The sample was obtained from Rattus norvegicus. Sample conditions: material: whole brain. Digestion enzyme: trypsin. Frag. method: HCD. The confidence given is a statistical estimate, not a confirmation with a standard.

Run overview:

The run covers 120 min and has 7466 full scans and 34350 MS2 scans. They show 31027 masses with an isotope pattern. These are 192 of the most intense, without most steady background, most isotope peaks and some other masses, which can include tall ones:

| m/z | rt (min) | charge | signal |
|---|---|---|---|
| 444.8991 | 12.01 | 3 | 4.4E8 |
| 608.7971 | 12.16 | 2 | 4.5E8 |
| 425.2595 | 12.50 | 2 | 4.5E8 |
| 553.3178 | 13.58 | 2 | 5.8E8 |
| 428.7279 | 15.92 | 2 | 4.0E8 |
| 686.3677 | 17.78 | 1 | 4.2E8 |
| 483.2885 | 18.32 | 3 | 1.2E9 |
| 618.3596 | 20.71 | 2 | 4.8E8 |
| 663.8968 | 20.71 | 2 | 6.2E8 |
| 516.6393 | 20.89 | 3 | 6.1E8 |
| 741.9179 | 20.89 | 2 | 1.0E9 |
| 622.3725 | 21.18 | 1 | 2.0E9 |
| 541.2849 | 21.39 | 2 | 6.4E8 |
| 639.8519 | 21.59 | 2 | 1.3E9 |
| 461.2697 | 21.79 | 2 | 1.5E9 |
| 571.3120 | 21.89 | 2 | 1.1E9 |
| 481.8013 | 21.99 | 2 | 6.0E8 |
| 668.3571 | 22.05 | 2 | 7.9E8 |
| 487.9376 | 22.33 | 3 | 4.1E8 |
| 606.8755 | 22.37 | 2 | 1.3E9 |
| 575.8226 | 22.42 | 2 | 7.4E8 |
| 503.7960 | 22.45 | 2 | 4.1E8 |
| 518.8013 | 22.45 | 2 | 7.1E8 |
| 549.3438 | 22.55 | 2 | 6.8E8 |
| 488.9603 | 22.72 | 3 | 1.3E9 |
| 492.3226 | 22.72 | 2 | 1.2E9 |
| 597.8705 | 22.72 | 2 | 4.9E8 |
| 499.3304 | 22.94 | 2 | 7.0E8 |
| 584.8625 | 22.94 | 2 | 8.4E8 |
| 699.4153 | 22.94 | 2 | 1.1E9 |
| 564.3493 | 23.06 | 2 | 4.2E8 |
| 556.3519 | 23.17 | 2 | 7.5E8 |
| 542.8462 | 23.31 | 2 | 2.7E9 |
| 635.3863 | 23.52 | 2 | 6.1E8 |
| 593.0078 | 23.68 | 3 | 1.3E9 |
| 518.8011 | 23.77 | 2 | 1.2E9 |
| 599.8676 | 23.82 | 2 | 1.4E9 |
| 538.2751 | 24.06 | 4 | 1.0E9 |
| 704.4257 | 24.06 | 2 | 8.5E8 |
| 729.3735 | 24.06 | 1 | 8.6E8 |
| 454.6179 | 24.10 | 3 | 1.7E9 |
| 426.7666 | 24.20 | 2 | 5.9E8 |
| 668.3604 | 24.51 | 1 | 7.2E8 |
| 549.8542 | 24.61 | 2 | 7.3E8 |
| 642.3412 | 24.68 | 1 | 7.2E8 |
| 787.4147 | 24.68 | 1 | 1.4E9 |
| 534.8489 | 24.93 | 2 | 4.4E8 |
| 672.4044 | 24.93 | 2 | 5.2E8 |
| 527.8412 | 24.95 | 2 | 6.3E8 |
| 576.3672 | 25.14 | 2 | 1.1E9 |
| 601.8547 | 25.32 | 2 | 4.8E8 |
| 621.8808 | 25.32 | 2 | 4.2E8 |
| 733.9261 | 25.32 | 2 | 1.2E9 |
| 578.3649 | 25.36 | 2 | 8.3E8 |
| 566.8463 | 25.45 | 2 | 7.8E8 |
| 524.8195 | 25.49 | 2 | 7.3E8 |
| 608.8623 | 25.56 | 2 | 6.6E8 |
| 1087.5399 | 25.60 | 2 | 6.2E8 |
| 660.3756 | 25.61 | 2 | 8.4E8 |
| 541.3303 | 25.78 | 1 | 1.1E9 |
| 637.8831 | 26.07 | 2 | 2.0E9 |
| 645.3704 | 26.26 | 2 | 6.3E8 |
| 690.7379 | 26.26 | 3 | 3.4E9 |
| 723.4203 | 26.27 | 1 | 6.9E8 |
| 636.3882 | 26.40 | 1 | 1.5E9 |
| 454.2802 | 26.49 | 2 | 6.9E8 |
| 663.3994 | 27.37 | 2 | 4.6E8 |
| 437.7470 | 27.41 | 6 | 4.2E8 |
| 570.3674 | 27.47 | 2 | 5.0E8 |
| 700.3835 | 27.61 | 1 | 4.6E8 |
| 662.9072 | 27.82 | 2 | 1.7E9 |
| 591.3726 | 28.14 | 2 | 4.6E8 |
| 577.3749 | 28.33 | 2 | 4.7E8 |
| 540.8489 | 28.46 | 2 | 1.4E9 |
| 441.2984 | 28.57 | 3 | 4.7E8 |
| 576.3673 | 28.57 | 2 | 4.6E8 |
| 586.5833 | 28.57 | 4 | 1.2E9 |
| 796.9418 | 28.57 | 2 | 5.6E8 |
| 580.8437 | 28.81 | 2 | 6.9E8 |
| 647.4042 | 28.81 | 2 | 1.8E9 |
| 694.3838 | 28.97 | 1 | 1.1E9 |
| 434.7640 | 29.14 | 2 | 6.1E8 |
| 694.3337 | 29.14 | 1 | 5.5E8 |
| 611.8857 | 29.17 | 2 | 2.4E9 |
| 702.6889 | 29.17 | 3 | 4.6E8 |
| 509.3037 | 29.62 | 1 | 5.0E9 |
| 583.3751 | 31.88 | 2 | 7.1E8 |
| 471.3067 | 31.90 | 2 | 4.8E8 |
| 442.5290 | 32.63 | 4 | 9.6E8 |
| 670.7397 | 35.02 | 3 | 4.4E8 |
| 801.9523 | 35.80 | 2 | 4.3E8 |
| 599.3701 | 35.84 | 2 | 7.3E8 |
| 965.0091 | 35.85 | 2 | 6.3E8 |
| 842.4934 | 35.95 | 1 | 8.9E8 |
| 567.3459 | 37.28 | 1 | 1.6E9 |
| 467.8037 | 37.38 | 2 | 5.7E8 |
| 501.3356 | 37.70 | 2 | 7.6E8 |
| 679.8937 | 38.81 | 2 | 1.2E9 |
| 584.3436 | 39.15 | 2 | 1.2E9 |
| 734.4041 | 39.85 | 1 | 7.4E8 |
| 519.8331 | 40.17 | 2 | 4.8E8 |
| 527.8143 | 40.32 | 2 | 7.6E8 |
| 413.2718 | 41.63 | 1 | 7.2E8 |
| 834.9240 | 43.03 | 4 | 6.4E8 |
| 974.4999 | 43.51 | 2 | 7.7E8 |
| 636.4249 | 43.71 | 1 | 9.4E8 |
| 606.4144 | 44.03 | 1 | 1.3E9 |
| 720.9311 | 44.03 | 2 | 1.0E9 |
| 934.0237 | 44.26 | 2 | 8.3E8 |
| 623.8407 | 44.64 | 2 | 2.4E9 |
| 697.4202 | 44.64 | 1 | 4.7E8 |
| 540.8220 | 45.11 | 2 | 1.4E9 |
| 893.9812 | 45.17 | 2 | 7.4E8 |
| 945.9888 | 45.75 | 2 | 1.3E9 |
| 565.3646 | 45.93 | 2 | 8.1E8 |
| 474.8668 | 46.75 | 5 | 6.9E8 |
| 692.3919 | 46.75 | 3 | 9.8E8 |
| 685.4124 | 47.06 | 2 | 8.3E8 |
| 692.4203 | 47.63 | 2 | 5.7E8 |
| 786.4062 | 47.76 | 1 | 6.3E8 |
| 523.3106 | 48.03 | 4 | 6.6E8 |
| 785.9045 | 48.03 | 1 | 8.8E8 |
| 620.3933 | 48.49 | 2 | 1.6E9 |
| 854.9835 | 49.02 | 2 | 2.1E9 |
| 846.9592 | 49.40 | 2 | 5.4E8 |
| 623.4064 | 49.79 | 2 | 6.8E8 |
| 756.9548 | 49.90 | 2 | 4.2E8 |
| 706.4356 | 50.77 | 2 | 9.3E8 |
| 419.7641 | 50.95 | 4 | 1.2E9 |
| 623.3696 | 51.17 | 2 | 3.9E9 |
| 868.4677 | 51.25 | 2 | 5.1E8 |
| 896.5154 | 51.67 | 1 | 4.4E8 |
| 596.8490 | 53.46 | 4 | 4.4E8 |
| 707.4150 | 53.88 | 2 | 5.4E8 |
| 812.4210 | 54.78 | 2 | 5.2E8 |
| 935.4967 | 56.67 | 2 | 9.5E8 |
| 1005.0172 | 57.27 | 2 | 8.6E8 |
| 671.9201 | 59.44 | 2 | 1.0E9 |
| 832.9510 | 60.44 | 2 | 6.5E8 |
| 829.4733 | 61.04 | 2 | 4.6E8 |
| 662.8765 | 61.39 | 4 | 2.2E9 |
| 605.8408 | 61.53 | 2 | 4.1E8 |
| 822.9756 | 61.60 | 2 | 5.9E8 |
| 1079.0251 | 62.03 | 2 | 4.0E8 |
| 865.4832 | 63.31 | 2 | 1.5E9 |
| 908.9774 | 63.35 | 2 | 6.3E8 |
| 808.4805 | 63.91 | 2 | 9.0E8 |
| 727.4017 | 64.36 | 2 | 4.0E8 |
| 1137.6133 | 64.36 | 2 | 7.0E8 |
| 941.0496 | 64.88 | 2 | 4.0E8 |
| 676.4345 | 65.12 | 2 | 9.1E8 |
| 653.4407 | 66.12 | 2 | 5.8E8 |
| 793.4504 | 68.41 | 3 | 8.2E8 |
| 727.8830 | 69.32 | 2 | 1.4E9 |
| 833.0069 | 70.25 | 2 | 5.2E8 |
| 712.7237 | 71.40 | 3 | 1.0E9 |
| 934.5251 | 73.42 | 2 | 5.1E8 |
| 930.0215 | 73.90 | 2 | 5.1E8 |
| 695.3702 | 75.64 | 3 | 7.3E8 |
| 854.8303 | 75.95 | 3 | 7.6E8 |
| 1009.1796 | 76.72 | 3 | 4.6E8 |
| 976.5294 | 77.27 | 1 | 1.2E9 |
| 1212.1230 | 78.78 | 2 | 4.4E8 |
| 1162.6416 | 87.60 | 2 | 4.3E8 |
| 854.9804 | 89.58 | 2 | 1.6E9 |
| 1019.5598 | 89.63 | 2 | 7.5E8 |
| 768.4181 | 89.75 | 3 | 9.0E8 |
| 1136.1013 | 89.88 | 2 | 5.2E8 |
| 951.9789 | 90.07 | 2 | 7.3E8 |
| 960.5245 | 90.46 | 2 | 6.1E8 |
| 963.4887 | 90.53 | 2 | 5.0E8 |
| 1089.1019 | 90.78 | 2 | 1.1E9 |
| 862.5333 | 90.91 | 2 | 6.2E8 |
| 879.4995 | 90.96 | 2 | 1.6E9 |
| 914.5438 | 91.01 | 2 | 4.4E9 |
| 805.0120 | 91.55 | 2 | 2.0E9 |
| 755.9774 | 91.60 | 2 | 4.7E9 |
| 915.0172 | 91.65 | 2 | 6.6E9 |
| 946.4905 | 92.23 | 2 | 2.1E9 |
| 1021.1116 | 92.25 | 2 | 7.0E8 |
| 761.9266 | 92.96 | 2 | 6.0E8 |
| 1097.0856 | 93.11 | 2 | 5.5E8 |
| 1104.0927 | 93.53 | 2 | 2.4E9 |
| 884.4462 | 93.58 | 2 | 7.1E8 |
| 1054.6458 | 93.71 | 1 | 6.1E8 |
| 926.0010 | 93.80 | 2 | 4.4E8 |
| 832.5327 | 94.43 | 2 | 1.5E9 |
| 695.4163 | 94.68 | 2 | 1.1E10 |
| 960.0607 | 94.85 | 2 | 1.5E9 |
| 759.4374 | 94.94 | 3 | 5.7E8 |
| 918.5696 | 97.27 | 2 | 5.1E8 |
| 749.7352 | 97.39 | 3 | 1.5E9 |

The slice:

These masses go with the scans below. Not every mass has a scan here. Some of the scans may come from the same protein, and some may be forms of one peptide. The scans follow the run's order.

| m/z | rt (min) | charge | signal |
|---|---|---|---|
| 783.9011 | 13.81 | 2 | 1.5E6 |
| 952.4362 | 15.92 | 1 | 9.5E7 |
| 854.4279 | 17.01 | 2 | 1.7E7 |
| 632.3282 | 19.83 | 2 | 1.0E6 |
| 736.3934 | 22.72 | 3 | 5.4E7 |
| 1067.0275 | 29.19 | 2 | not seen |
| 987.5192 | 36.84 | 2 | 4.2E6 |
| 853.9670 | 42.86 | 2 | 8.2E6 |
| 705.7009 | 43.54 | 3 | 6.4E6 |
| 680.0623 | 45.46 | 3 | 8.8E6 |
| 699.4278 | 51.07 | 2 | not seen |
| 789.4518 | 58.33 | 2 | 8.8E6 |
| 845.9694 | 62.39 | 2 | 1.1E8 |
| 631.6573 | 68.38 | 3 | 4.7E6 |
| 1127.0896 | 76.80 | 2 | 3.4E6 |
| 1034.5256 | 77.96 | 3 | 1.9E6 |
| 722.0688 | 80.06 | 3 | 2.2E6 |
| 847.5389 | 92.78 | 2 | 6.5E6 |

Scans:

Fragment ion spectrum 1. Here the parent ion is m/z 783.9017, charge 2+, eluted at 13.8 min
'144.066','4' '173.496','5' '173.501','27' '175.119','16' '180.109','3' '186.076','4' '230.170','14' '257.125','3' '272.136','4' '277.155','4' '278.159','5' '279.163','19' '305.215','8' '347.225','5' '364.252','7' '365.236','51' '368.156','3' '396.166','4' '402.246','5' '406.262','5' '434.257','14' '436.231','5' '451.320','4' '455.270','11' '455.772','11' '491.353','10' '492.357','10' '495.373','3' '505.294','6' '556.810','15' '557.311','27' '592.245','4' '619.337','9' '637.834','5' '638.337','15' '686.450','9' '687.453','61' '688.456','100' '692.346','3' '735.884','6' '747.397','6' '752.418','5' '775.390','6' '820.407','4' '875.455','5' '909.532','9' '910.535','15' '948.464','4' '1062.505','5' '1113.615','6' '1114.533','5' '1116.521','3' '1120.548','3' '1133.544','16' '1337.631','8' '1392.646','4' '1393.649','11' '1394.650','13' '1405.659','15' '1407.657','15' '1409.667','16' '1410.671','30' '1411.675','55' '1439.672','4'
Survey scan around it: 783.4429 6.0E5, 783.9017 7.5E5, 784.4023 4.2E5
Peak annotations: 175.119 y1 +R | 436.231 y3 +FN | 692.346 y5 +QQ | 820.407 y6 +Q | 948.464 y7 +Q | 1062.505 y8 +N | 1133.544 y9 +A | 434.257 b1 +(tmtpro)-E | 505.294 b2 +A | 619.337 b3 +N | 747.397 b4 +Q | 875.455 b5 +Q | 272.136 y2-NH3 | 1116.521 y9-NH3 | 406.262 a1 | 775.390 parent-NH3++ | 305.215 tag ion
Call: (tmtpro)-EANQQQQFNR (0.90)
Source protein: Spectrin alpha chain, non-erythrocytic 1 (Sptan1, P16086)

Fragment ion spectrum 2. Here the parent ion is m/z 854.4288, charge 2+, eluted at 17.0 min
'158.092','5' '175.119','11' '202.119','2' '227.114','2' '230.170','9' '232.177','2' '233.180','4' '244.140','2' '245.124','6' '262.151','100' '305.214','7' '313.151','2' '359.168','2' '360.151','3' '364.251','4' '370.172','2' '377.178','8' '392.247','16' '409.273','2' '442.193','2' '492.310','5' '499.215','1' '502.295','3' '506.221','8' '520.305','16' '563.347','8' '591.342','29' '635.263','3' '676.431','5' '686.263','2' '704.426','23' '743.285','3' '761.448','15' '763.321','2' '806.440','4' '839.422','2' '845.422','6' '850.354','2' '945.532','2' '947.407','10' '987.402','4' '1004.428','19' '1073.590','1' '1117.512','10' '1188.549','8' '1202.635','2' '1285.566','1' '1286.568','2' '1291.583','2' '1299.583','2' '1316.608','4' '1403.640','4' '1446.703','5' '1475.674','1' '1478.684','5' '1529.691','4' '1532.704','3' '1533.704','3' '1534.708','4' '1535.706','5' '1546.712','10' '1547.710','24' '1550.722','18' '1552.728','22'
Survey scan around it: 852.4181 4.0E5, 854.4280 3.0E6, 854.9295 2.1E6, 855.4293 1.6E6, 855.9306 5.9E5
Peak annotations: 175.119 y1 +R | 262.151 y2 +S | 377.178 y3 +D | 506.221 y4 +E | 635.263 y5 +E | 763.321 y6 +Q | 850.354 y7 +S | 947.407 y8 +P | 1004.428 y9 +G | 1117.512 y10 +L | 1188.549 y11 +A | 1316.608 y12 +Q | 392.247 b1 +(tmtpro)-S | 520.305 b2 +Q | 591.342 b3 +A | 704.426 b4 +L | 761.448 b5 +G | 945.532 b7 +PS | 1073.590 b8 +Q | 1202.635 b9 +E | 1446.703 b11 +ED | 158.092 y1-NH3 | 244.140 y2-H2O | 245.124 y2-NH3 | 359.168 y3-H2O | 360.151 y3-NH3 | 987.402 y9-NH3 | 1299.583 y12-NH3 | 502.295 b2-H2O | 364.251 a1 | 492.310 a2 | 563.347 a3 | 676.431 a4 | 845.422 parent-H2O++ | 313.151 PSQ internal | 370.172 GPSQ internal | 442.193 PSQE internal | 686.263 PSQEED internal | 305.214 tag ion
Call: (tmtpro)-SQALGPSQEEDSR (0.99)
Source protein: RCG45278, isoform CRA_a (Jcad, A6K9F8)

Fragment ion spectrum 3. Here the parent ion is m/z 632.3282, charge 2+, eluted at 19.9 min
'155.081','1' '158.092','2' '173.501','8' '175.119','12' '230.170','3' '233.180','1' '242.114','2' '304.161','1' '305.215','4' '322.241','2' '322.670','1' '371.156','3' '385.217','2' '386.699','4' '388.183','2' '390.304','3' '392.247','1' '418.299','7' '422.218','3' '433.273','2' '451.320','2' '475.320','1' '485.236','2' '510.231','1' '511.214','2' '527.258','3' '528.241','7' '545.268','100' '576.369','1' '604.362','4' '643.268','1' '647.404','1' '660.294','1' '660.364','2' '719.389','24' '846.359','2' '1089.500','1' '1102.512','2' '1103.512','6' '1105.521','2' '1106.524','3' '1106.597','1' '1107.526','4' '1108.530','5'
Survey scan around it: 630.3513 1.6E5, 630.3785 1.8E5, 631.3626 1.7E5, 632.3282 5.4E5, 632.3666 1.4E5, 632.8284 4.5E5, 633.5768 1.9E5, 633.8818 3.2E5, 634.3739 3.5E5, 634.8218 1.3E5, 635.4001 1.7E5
Peak annotations: 175.119 y1 +R | 304.161 y2 +E | 545.268 y5 +PGS | 660.294 y6 +D | 846.359 y8 +GE | 418.299 b1 +(tmtpro)-L | 475.320 b2 +G | 604.362 b3 +E | 719.389 b4 +D | 158.092 y1-NH3 | 527.258 y5-H2O | 528.241 y5-NH3 | 643.268 y6-NH3 | 390.304 a1 | 576.369 a3 | 155.081 PG internal | 242.114 PGS internal | 371.156 PGSE internal | 305.215 tag ion
Call: (tmtpro)-LGEDPGSER (0.99)
Source protein: Adaptor related protein complex 5 subunit zeta 1 (AABR07035428.2, A0ABK0LWU2)

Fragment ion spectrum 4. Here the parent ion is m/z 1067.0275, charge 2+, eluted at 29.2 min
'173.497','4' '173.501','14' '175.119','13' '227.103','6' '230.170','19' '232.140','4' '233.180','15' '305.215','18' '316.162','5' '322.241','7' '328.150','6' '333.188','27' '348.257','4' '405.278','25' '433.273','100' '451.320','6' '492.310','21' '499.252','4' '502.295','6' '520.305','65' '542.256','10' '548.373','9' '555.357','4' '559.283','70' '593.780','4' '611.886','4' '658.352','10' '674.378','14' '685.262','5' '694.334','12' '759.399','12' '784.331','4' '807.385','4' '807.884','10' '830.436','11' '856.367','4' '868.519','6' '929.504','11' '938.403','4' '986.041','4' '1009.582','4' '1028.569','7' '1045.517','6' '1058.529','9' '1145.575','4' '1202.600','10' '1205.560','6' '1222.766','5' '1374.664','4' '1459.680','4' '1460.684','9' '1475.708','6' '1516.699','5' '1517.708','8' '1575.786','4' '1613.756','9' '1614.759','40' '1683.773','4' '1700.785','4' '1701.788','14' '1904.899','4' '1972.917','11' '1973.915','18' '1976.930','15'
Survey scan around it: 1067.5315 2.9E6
Peak annotations: 175.119 y1 +R | 232.140 y2 +G | 333.188 y3 +T | 559.283 y5 +PE | 658.352 y6 +V | 759.399 y7 +T | 830.436 y8 +A | 929.504 y9 +V | 1145.575 y11 +SE | 1202.600 y12 +G | 1459.680 y14 +PC(cam) | 1516.699 y15 +G | 1613.756 y16 +P | 807.385 y16++ | 1700.785 y17 +S | 433.273 b1 +(tmtpro)-Q | 520.305 b2 +S | 674.378 b4 +PG | 1374.664 b11 | 1475.708 b12 +T | 316.162 y3-NH3 | 542.256 y5-NH3 | 1683.773 y17-NH3 | 502.295 b2-H2O | 405.278 a1 | 492.310 a2 | 227.103 PE internal | 328.150 PET internal | 305.215 tag ion | 1517.708 y15 isotope
Call: (tmtpro)-QSPGPC(cam)GSEVATVPETGR (0.99)
Source protein: Alpha-1-inhibitor 3 (A1i3, P14046)

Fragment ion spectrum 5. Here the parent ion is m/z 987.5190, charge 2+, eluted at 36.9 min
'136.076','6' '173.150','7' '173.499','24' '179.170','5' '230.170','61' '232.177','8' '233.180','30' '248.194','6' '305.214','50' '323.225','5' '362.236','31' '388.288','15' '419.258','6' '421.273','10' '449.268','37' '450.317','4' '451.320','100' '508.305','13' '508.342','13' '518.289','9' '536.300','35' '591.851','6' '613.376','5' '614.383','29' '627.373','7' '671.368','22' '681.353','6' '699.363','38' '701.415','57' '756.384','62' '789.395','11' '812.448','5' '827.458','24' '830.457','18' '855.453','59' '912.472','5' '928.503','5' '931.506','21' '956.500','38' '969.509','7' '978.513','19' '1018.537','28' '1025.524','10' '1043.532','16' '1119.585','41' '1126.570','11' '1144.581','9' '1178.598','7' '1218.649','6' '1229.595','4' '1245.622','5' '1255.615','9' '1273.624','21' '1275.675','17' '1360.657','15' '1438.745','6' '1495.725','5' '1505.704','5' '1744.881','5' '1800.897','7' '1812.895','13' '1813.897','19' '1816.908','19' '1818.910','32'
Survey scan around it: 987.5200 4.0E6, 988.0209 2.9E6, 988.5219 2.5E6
Peak annotations: 451.320 y1 +K(tmtpro) | 614.383 y2 +Y | 701.415 y3 +S | 830.457 y4 +E | 931.506 y5 +T | 1018.537 y6 +S | 1119.585 y7 +T | 1218.649 y8 +V | 1275.675 y9 +G | 1438.745 y10 +Y | 362.236 b1 +(tmtpro)-G | 449.268 b2 +S | 536.300 b3 +S | 699.363 b4 +Y | 756.384 b5 +G | 855.453 b6 +V | 956.500 b7 +T | 1043.532 b8 +S | 1144.581 b9 +T | 1273.624 b10 +E | 1360.657 b11 +S | 812.448 y4-H2O | 518.289 b3-H2O | 681.353 b4-H2O | 1025.524 b8-H2O | 1126.570 b9-H2O | 1255.615 b10-H2O | 1505.704 b12-H2O | 421.273 a2 | 508.305 a3 | 671.368 a4 | 827.458 a6 | 928.503 a7 | 1245.622 a10 | 978.513 parent-H2O++ | 136.076 Imm-Y | 305.214 tag ion
Call: (tmtpro)-GSSYGVTSTESYK(tmtpro) (0.99)
Source protein: RNA-binding protein 10 (Rbm10, P70501)

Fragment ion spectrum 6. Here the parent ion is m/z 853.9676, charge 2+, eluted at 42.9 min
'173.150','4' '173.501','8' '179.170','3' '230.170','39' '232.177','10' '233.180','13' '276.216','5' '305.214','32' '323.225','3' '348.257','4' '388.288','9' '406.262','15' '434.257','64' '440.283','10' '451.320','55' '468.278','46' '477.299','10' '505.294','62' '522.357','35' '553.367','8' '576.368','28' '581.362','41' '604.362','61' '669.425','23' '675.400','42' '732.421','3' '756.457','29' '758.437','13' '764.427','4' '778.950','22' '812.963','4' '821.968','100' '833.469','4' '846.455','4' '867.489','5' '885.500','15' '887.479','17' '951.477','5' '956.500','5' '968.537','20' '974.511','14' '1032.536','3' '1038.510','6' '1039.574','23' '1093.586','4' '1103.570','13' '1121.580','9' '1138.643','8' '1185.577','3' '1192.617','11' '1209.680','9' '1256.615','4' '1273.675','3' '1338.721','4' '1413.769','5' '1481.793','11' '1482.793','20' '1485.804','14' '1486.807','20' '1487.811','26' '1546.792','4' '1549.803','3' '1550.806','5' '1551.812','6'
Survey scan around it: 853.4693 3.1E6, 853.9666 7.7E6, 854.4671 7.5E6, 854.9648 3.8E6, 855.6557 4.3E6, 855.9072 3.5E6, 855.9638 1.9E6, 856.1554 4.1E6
Peak annotations: 451.320 y1 +K(tmtpro) | 522.357 y2 +A | 669.425 y3 +F | 756.457 y4 +S | 885.500 y5 +E | 1032.536 y6 +M(ox) | 1103.570 y7 +A | 1273.675 y9 +AV | 434.257 b1 +(tmtpro)-E | 505.294 b2 +A | 604.362 b3 +V | 675.400 b4 +A | 951.477 b6 +M(ox)E | 1038.510 b7 +S | 1185.577 b8 +F | 1256.615 b9 +A | 867.489 y5-H2O | 968.537 y6-CH4SO | 1039.574 y7-CH4SO | 1138.643 y8-CH4SO | 1209.680 y9-CH4SO | 758.437 b5-CH4SO | 887.479 b6-CH4SO | 974.511 b7-CH4SO | 1121.580 b8-CH4SO | 1192.617 b9-CH4SO | 406.262 a1 | 477.299 a2 | 576.368 a3 | 821.968 parent-CH4SO++ | 305.214 tag ion
Call: (tmtpro)-EAVAM(ox)ESFAK(tmtpro) (0.99)
Source protein: T-complex protein 1 subunit beta (Cct2, Q5XIM9)

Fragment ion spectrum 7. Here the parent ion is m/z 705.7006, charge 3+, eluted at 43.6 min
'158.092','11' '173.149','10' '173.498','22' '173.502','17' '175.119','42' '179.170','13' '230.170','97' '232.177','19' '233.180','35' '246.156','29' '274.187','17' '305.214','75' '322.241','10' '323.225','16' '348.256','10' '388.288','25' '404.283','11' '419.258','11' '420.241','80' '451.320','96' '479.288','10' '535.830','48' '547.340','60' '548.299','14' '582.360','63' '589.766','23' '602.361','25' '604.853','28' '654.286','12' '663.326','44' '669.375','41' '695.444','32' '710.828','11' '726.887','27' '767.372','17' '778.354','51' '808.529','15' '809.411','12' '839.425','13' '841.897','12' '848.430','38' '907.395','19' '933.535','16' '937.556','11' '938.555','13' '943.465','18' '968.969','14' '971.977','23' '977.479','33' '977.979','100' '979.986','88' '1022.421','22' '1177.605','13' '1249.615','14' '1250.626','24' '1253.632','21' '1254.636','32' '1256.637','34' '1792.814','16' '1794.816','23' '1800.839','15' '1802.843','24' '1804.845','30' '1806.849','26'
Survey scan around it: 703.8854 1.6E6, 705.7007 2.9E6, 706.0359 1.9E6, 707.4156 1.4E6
Peak annotations: 451.320 y1 +K(tmtpro) | 582.360 y2 +M | 695.444 y3 +I | 808.529 y4 +L | 547.340 y6++ +RE | 604.853 y7++ +D | 669.375 y8++ +E | 726.887 y9++ +D | 848.430 y11++ +QD | 420.241 b1 +(tmtpro)-D | 548.299 b2 +Q | 663.326 b3 +D | 778.354 b4 +D | 907.395 b5 +E | 1022.421 b6 +D | 589.766 b7++ +R | 654.286 b8++ +E | 710.828 b9++ +L | 767.372 b10++ +I | 839.425 y11-H2O++ | 305.214 tag ion
Call: (tmtpro)-DQDDEDRELIMK(tmtpro) (0.99)
Source protein: Ribosome quality control complex subunit NEMF (Nemf, A0A8I6A9M7)

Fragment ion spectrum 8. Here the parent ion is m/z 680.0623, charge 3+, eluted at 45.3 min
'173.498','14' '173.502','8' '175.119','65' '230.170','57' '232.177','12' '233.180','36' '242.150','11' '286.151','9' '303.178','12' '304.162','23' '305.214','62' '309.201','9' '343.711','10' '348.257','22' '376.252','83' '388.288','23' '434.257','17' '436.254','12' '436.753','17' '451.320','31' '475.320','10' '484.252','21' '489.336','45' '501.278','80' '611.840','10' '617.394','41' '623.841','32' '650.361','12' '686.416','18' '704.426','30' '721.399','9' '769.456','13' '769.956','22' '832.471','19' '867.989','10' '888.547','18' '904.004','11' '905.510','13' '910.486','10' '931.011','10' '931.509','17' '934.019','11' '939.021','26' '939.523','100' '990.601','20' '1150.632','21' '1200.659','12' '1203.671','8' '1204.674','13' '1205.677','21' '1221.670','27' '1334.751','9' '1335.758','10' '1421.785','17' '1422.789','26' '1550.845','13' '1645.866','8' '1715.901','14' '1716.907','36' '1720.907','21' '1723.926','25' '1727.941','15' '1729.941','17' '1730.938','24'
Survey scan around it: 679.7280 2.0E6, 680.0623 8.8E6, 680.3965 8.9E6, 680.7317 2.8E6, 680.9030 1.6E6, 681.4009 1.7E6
Peak annotations: 175.119 y1 +R | 303.178 y2 +Q | 501.278 y4 +PT | 990.601 y6 +GK(tmtpro) | 1150.632 y7 +C(cam) | 1221.670 y8 +A | 1334.751 y9 +L | 1421.785 y10 +S | 376.252 b1 +(tmtpro)-A | 489.336 b2 +L | 617.394 b3 +Q | 704.426 b4 +S | 888.547 b6 +LA | 769.456 b9++ +C(cam)GK(tmtpro) | 286.151 y2-NH3 | 484.252 y4-NH3 | 686.416 b4-H2O | 348.257 a1 | 650.361 C(cam)GK(tmtpro) internal | 721.399 AC(cam)GK(tmtpro) internal | 305.214 tag ion | 769.956 b9++ isotope | 1335.758 y9 isotope | 1422.789 y10 isotope
Call: (tmtpro)-ALQSLAC(cam)GK(tmtpro)PTQR (0.99)
Source protein: Cullin-3 (Cul3, B5DF89)

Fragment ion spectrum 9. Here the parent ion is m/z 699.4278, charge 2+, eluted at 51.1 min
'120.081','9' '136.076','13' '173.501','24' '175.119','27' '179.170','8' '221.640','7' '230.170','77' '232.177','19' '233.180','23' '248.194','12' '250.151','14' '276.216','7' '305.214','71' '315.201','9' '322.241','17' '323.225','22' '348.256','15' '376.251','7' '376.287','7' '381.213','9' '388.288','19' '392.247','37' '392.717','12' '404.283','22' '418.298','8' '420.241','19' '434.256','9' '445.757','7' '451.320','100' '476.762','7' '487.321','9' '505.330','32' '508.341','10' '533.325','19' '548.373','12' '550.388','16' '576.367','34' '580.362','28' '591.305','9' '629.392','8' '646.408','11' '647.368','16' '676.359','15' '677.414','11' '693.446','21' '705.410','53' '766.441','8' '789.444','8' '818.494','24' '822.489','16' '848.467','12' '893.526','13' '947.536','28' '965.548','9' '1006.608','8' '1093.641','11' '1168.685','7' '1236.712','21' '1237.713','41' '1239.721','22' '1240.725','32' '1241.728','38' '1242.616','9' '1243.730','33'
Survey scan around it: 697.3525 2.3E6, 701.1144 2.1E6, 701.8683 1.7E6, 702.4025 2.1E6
Peak annotations: 451.320 y1 +K(tmtpro) | 580.362 y2 +E | 693.446 y3 +I | 822.489 y4 +E | 893.526 y5 +A | 1006.608 y6 +L | 392.247 b1 +(tmtpro)-S | 505.330 b2 +L | 576.367 b3 +A | 705.410 b4 +E | 818.494 b5 +I | 947.536 b6 +E | 487.321 b2-H2O | 548.373 a3 | 677.414 a4 | 305.214 tag ion
Call: (tmtpro)-SLAEIEK(tmtpro) (0.60); or (tmtpro)-SLAELEK(tmtpro) (0.35)
Leucine and isoleucine cannot be told apart here.
Source protein: Multivesicular body subunit 12B (Mvb12b, A0A8I6ABB8)

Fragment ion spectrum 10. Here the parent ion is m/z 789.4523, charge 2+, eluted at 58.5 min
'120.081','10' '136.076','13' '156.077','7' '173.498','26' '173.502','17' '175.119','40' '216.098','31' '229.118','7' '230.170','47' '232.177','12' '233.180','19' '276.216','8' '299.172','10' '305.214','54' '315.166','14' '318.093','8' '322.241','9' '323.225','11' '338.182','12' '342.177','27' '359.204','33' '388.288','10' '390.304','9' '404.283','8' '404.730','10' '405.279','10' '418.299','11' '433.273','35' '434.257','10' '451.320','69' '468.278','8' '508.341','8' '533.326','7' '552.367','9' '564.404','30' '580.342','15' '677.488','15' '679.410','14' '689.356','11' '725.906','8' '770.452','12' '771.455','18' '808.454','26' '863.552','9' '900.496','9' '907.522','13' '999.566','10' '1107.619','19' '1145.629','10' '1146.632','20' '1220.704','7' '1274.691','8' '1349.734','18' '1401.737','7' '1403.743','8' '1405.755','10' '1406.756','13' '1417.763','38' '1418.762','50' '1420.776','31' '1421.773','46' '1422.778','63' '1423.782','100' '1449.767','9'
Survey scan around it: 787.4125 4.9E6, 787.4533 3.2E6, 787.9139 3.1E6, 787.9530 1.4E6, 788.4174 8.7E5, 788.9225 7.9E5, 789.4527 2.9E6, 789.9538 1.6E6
Peak annotations: 175.119 y1 +R | 359.204 y3 +PS | 770.452 y7 | 1145.629 y10 +FVE | 433.273 b1 +(tmtpro)-Q | 580.342 b2 +F | 679.410 b3 +V | 808.454 b4 +E | 907.522 b5 +V | 342.177 y3-NH3 | 405.279 a1 | 120.081 Imm-F | 305.214 tag ion
Call: (tmtpro)-QFVEVQALPSR (0.99)
Source protein: Leucine-rich repeat LGI family, member 2 (Lgi2, B5DF14)

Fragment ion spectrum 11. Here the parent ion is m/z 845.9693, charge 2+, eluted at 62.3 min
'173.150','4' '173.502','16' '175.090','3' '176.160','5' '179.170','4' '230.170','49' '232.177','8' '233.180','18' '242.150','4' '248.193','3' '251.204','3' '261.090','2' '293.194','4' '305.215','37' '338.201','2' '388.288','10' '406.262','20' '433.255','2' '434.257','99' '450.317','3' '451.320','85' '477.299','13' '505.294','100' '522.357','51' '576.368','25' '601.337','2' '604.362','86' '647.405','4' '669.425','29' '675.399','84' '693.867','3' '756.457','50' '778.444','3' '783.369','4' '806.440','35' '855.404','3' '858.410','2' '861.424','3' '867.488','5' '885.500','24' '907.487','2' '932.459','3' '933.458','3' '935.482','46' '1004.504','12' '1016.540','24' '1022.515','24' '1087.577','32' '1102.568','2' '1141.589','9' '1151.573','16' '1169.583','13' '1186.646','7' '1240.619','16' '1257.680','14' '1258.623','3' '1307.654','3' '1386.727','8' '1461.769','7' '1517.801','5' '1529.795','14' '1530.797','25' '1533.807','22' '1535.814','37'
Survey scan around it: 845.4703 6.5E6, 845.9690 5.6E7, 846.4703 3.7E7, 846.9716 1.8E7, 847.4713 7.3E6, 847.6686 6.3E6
Compared with scan 6, this peptide measures about 16.00 Da lighter. Recurring here: that scan's b2, b3, b4, y1, y2, y3, y4 and y5. Shifted by that mass: that scan's b6 to 935.482, b7 to 1022.515, b8 to 1169.583, b9 to 1240.619, y6 to 1016.540.
Peak annotations: 451.320 y1 +K(tmtpro) | 522.357 y2 +A | 669.425 y3 +F | 756.457 y4 +S | 885.500 y5 +E | 1016.540 y6 +M | 1087.577 y7 +A | 1186.646 y8 +V | 1257.680 y9 +A | 434.257 b1 +(tmtpro)-E | 505.294 b2 +A | 604.362 b3 +V | 675.399 b4 +A | 806.440 b5 +M | 935.482 b6 +E | 1022.515 b7 +S | 1169.583 b8 +F | 1240.619 b9 +A | 867.488 y5-H2O | 1004.504 b7-H2O | 1151.573 b8-H2O | 406.262 a1 | 477.299 a2 | 576.368 a3 | 647.405 a4 | 778.444 a5 | 907.487 a6 | 1141.589 a8 | 242.150 AVA internal | 261.090 ME internal | 305.215 tag ion
Call: (tmtpro)-EAVAMESFAK(tmtpro) (0.99)
Source protein: T-complex protein 1 subunit beta (Cct2, Q5XIM9)

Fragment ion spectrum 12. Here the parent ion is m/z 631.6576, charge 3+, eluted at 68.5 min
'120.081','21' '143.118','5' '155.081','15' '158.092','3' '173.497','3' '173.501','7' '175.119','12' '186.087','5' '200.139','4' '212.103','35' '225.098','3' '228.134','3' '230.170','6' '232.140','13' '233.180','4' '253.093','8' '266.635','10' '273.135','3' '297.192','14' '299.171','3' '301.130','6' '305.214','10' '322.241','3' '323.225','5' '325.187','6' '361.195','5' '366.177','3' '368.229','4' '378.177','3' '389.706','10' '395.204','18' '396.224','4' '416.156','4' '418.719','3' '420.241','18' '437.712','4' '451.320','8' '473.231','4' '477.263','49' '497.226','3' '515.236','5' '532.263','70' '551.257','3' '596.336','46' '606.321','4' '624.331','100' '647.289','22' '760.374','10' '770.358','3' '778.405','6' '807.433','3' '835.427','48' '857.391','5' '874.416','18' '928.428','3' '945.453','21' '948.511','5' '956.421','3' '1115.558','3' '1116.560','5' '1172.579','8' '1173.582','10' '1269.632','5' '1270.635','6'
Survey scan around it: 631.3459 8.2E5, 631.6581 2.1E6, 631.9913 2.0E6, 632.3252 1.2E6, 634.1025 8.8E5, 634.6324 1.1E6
Peak annotations: 175.119 y1 +R | 232.140 y2 +G | 395.204 y3 +Y | 532.263 y4 +H | 266.635 y4++ | 647.289 y5 +D | 760.374 y6 +L | 874.416 y7 +N | 437.712 y7++ | 945.453 y8 +A | 473.231 y8++ | 1115.558 y10 +GL | 1172.579 y11 +G | 1269.632 y12 +P | 420.241 b1 +(tmtpro)-D | 477.263 b2 +G | 624.331 b3 +F | 778.405 b5 +PG | 835.427 b6 +G | 948.511 b7 +L | 158.092 y1-NH3 | 378.177 y3-NH3 | 515.236 y4-NH3 | 857.391 y7-NH3 | 928.428 y8-NH3 | 606.321 b3-H2O | 1116.560 b9-NH3 | 596.336 a3 | 807.433 a6 | 155.081 PG internal | 186.087 AN internal | 200.139 NL-CO internal | 212.103 PGG internal | 225.098 DH-CO internal | 228.134 NL internal | 253.093 DH internal | 273.135 HY-CO internal | 299.171 LAN internal | 301.130 HY internal | 325.187 PGGL internal | 366.177 LDH internal | 396.224 PGGLA internal | 416.156 DHY internal | 120.081 Imm-F | 305.214 tag ion | 1173.582 y11 isotope | 1270.635 y12 isotope
Call: (tmtpro)-DGFPGGLANLDHYGR (0.99)
Source protein: Clavesin-2 (Clvs2, A6JUQ6)

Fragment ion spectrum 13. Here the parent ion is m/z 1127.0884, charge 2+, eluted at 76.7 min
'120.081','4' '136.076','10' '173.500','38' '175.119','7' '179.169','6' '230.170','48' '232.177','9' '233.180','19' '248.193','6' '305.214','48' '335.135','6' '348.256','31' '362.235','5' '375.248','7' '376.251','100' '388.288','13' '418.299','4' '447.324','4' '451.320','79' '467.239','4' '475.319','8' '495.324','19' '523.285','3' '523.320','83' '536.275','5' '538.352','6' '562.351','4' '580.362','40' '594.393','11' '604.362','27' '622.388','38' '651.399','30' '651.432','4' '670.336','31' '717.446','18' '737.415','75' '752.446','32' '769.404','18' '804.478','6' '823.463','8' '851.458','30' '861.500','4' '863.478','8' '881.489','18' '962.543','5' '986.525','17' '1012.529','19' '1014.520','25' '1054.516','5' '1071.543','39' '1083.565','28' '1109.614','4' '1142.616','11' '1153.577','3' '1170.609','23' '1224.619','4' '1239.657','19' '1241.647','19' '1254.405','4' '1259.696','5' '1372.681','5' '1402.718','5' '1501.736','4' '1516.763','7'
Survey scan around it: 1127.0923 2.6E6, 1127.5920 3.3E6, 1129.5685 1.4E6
Peak annotations: 451.320 y1 +K(tmtpro) | 580.362 y2 +E | 651.399 y3 +A | 752.446 y4 +T | 881.489 y5 +E | 1012.529 y6 +M | 1083.565 y7 +A | 1239.657 y9 +GV | 1402.718 y10 +Y | 1516.763 y11 +N | 376.251 b1 +(tmtpro)-A | 523.320 b2 +F | 622.388 b3 +V | 737.415 b4 +D | 851.458 b5 +N | 1014.520 b6 +Y | 1071.543 b7 +G | 1170.609 b8 +V | 1241.647 b9 +A | 1372.681 b10 +M | 1501.736 b11 +E | 562.351 y2-H2O | 863.478 y5-H2O | 1054.516 b7-NH3 | 1153.577 b8-NH3 | 1224.619 b9-NH3 | 348.256 a1 | 495.324 a2 | 594.393 a3 | 823.463 a5 | 986.525 a6 | 1142.616 a8 | 335.135 NYG internal | 120.081 Imm-F | 136.076 Imm-Y | 305.214 tag ion
Call: (tmtpro)-AFVDNYGVAMETAEK(tmtpro) (0.99)
Source protein: Breakpoint cluster region protein (Bcr, F1LXF1)

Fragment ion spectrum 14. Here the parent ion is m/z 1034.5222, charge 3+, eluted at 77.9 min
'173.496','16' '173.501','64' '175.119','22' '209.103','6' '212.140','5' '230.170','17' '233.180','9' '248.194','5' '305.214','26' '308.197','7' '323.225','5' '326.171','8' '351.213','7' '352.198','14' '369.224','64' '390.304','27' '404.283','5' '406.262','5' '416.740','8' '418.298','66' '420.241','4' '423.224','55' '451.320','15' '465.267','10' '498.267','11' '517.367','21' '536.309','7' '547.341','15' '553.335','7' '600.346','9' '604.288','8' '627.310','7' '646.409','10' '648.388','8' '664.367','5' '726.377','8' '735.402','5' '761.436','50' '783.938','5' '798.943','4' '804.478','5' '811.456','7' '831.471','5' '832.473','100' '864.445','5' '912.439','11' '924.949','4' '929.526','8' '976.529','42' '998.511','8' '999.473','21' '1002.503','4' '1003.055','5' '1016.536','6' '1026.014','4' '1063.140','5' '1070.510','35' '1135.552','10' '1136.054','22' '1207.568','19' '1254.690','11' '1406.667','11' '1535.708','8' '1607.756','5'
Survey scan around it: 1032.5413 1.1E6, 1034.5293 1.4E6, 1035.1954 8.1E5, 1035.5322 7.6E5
Peak annotations: 175.119 y1 +R | 369.224 y3 +PP | 498.267 y4 +E | 627.310 y5 +E | 726.377 y6 +V | 912.439 y8 +GE | 999.473 y9 +S | 1070.510 y10 +A | 1207.568 y11 +H | 604.288 y11++ | 1406.667 y13 +AQ | 1535.708 y14 +E | 1135.552 y21++ | 418.298 b1 +(tmtpro)-I | 517.367 b2 +V | 646.409 b3 +E | 761.436 b4 +D | 832.473 b5 +A | 929.526 b6 +P | 1254.690 b9 +PID | 1016.536 b16++ | 351.213 y3-H2O | 352.198 y3-NH3 | 390.304 a1 | 804.478 a5 | 209.103 HA internal | 308.197 PPI internal | 326.171 PID internal | 423.224 PPID internal | 536.309 PPIDL internal | 664.367 PPIDLQ internal | 305.214 tag ion | 1136.054 y21++ isotope
Call: (tmtpro)-IVEDAPPIDLQAEAQHASGEVEEPPR (0.90)
Source protein: DNA-directed RNA polymerase subunit beta (Polr2b, A6JCV0)

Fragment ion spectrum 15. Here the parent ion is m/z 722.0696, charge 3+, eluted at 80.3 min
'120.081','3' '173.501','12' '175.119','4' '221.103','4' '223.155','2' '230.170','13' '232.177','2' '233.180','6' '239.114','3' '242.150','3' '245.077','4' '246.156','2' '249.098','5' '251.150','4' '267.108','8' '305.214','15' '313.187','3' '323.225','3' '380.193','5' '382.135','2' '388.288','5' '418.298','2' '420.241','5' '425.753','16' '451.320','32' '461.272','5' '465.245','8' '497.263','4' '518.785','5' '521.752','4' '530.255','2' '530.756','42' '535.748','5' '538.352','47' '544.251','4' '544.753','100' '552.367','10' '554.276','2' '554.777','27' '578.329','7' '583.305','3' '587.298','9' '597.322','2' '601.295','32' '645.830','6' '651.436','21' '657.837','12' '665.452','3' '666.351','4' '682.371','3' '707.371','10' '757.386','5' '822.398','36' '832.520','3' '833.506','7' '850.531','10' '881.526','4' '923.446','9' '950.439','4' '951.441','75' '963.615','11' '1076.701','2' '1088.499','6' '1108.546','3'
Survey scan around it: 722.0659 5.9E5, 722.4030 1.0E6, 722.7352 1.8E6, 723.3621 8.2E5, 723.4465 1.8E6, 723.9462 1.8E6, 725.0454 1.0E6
Peak annotations: 451.320 y1 +K(tmtpro) | 538.352 y2 +S | 651.436 y3 +I | 850.531 y5 +QA | 963.615 y6 +L | 1076.701 y7 +L | 465.245 b1 +(tmtpro)-C(cam) | 578.329 b2 +L | 707.371 b3 +E | 822.398 b4 +D | 951.441 b5 +E | 1088.499 b6 +H | 544.753 b6++ | 601.295 b7++ +L | 657.837 b8++ +L | 757.386 b10++ +QA | 832.520 y5-H2O | 833.506 y5-NH3 | 535.748 b6-H2O++ | 923.446 a5 | 223.155 HL-CO internal | 239.114 EH-CO internal | 242.150 LQ internal | 245.077 ED internal | 249.098 EH-H2O internal | 251.150 HL internal | 267.108 EH internal | 313.187 LQA internal | 380.193 EHL internal | 382.135 DEH internal | 305.214 tag ion
Call: (tmtpro)-C(cam)LEDEHLLQAISK(tmtpro) (0.99)
Source protein: Phosphatidylinositol-3,5-bisphosphate 3-phosphatase MTMR6 (Mtmr6, A0A0G2JXT6)

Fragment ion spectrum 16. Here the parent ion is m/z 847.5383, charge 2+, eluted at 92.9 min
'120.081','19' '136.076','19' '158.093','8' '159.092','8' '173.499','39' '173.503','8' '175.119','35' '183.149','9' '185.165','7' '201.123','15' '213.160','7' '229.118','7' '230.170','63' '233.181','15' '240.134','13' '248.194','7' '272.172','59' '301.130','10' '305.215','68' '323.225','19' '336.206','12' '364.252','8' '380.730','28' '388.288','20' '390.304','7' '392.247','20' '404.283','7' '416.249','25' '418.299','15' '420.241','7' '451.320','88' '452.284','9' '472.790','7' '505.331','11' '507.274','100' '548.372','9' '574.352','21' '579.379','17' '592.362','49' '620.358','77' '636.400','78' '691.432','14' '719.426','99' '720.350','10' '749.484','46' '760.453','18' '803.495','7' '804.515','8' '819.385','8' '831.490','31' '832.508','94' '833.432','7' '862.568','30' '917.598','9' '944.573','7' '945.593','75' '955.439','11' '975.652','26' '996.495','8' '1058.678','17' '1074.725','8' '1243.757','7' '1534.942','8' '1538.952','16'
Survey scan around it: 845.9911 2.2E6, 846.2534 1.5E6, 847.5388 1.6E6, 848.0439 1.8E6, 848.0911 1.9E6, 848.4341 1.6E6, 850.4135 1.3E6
Peak annotations: 451.320 y1 +K(tmtpro) | 579.379 y2 +Q | 636.400 y3 +G | 749.484 y4 +L | 862.568 y5 +L | 975.652 y6 +L | 1074.725 y7 +V | 392.247 b1 +(tmtpro)-S | 507.274 b2 +D | 620.358 b3 +I | 719.426 b4 +V | 832.508 b5 +L | 945.593 b6 +L | 1058.678 b7 +L | 1243.757 b9 +GQ | 364.252 a1 | 592.362 a3 | 691.432 a4 | 804.515 a5 | 917.598 a6 | 185.165 IV-CO internal | 201.123 DI-CO internal | 213.160 IV internal | 229.118 DI internal | 305.215 tag ion
Call: (tmtpro)-SDIVLLLGQK(tmtpro) (0.99)
Source protein: Tyrosine-protein kinase Fer (Fer, P09760)

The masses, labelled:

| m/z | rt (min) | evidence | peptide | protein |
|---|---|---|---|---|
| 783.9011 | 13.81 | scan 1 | (tmtpro)-EANQQQQFNR | Sptan1 |
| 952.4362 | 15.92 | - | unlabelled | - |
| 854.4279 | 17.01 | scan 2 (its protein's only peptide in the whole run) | (tmtpro)-SQALGPSQEEDSR | Jcad (rests on one peptide) |
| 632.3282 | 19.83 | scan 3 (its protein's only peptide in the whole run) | (tmtpro)-LGEDPGSER | Adaptor related protein complex 5 subunit zeta 1 (A0ABK0LWU2) (rests on one peptide) |
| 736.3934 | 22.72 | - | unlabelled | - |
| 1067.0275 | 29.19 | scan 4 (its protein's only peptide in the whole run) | (tmtpro)-QSPGPC(cam)GSEVATVPETGR | A1i3 (rests on one peptide) |
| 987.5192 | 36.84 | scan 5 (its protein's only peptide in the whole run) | (tmtpro)-GSSYGVTSTESYK(tmtpro) | Rbm10 (rests on one peptide) |
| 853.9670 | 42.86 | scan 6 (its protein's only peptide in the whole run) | (tmtpro)-EAVAM(ox)ESFAK(tmtpro) | Cct2 (rests on one peptide) |
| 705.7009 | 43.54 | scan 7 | (tmtpro)-DQDDEDRELIMK(tmtpro) | Nemf |
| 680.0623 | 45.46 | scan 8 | (tmtpro)-ALQSLAC(cam)GK(tmtpro)PTQR | Cul3 |
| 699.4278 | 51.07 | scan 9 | (tmtpro)-SLAEIEK(tmtpro) (I or L uncertain) | Mvb12b |
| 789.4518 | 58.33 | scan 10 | (tmtpro)-QFVEVQALPSR | Lgi2 |
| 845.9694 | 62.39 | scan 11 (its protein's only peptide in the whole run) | (tmtpro)-EAVAMESFAK(tmtpro) | Cct2 (rests on one peptide) |
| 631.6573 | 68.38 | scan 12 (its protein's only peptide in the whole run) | (tmtpro)-DGFPGGLANLDHYGR | Clvs2 (rests on one peptide) |
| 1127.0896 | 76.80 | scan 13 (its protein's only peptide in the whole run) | (tmtpro)-AFVDNYGVAMETAEK(tmtpro) | Bcr (rests on one peptide) |
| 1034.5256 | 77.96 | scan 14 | (tmtpro)-IVEDAPPIDLQAEAQHASGEVEEPPR | Polr2b |
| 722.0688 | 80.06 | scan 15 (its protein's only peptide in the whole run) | (tmtpro)-C(cam)LEDEHLLQAISK(tmtpro) | Mtmr6 (rests on one peptide) |
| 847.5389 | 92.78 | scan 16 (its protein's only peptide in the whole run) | (tmtpro)-SDIVLLLGQK(tmtpro) | Fer (rests on one peptide) |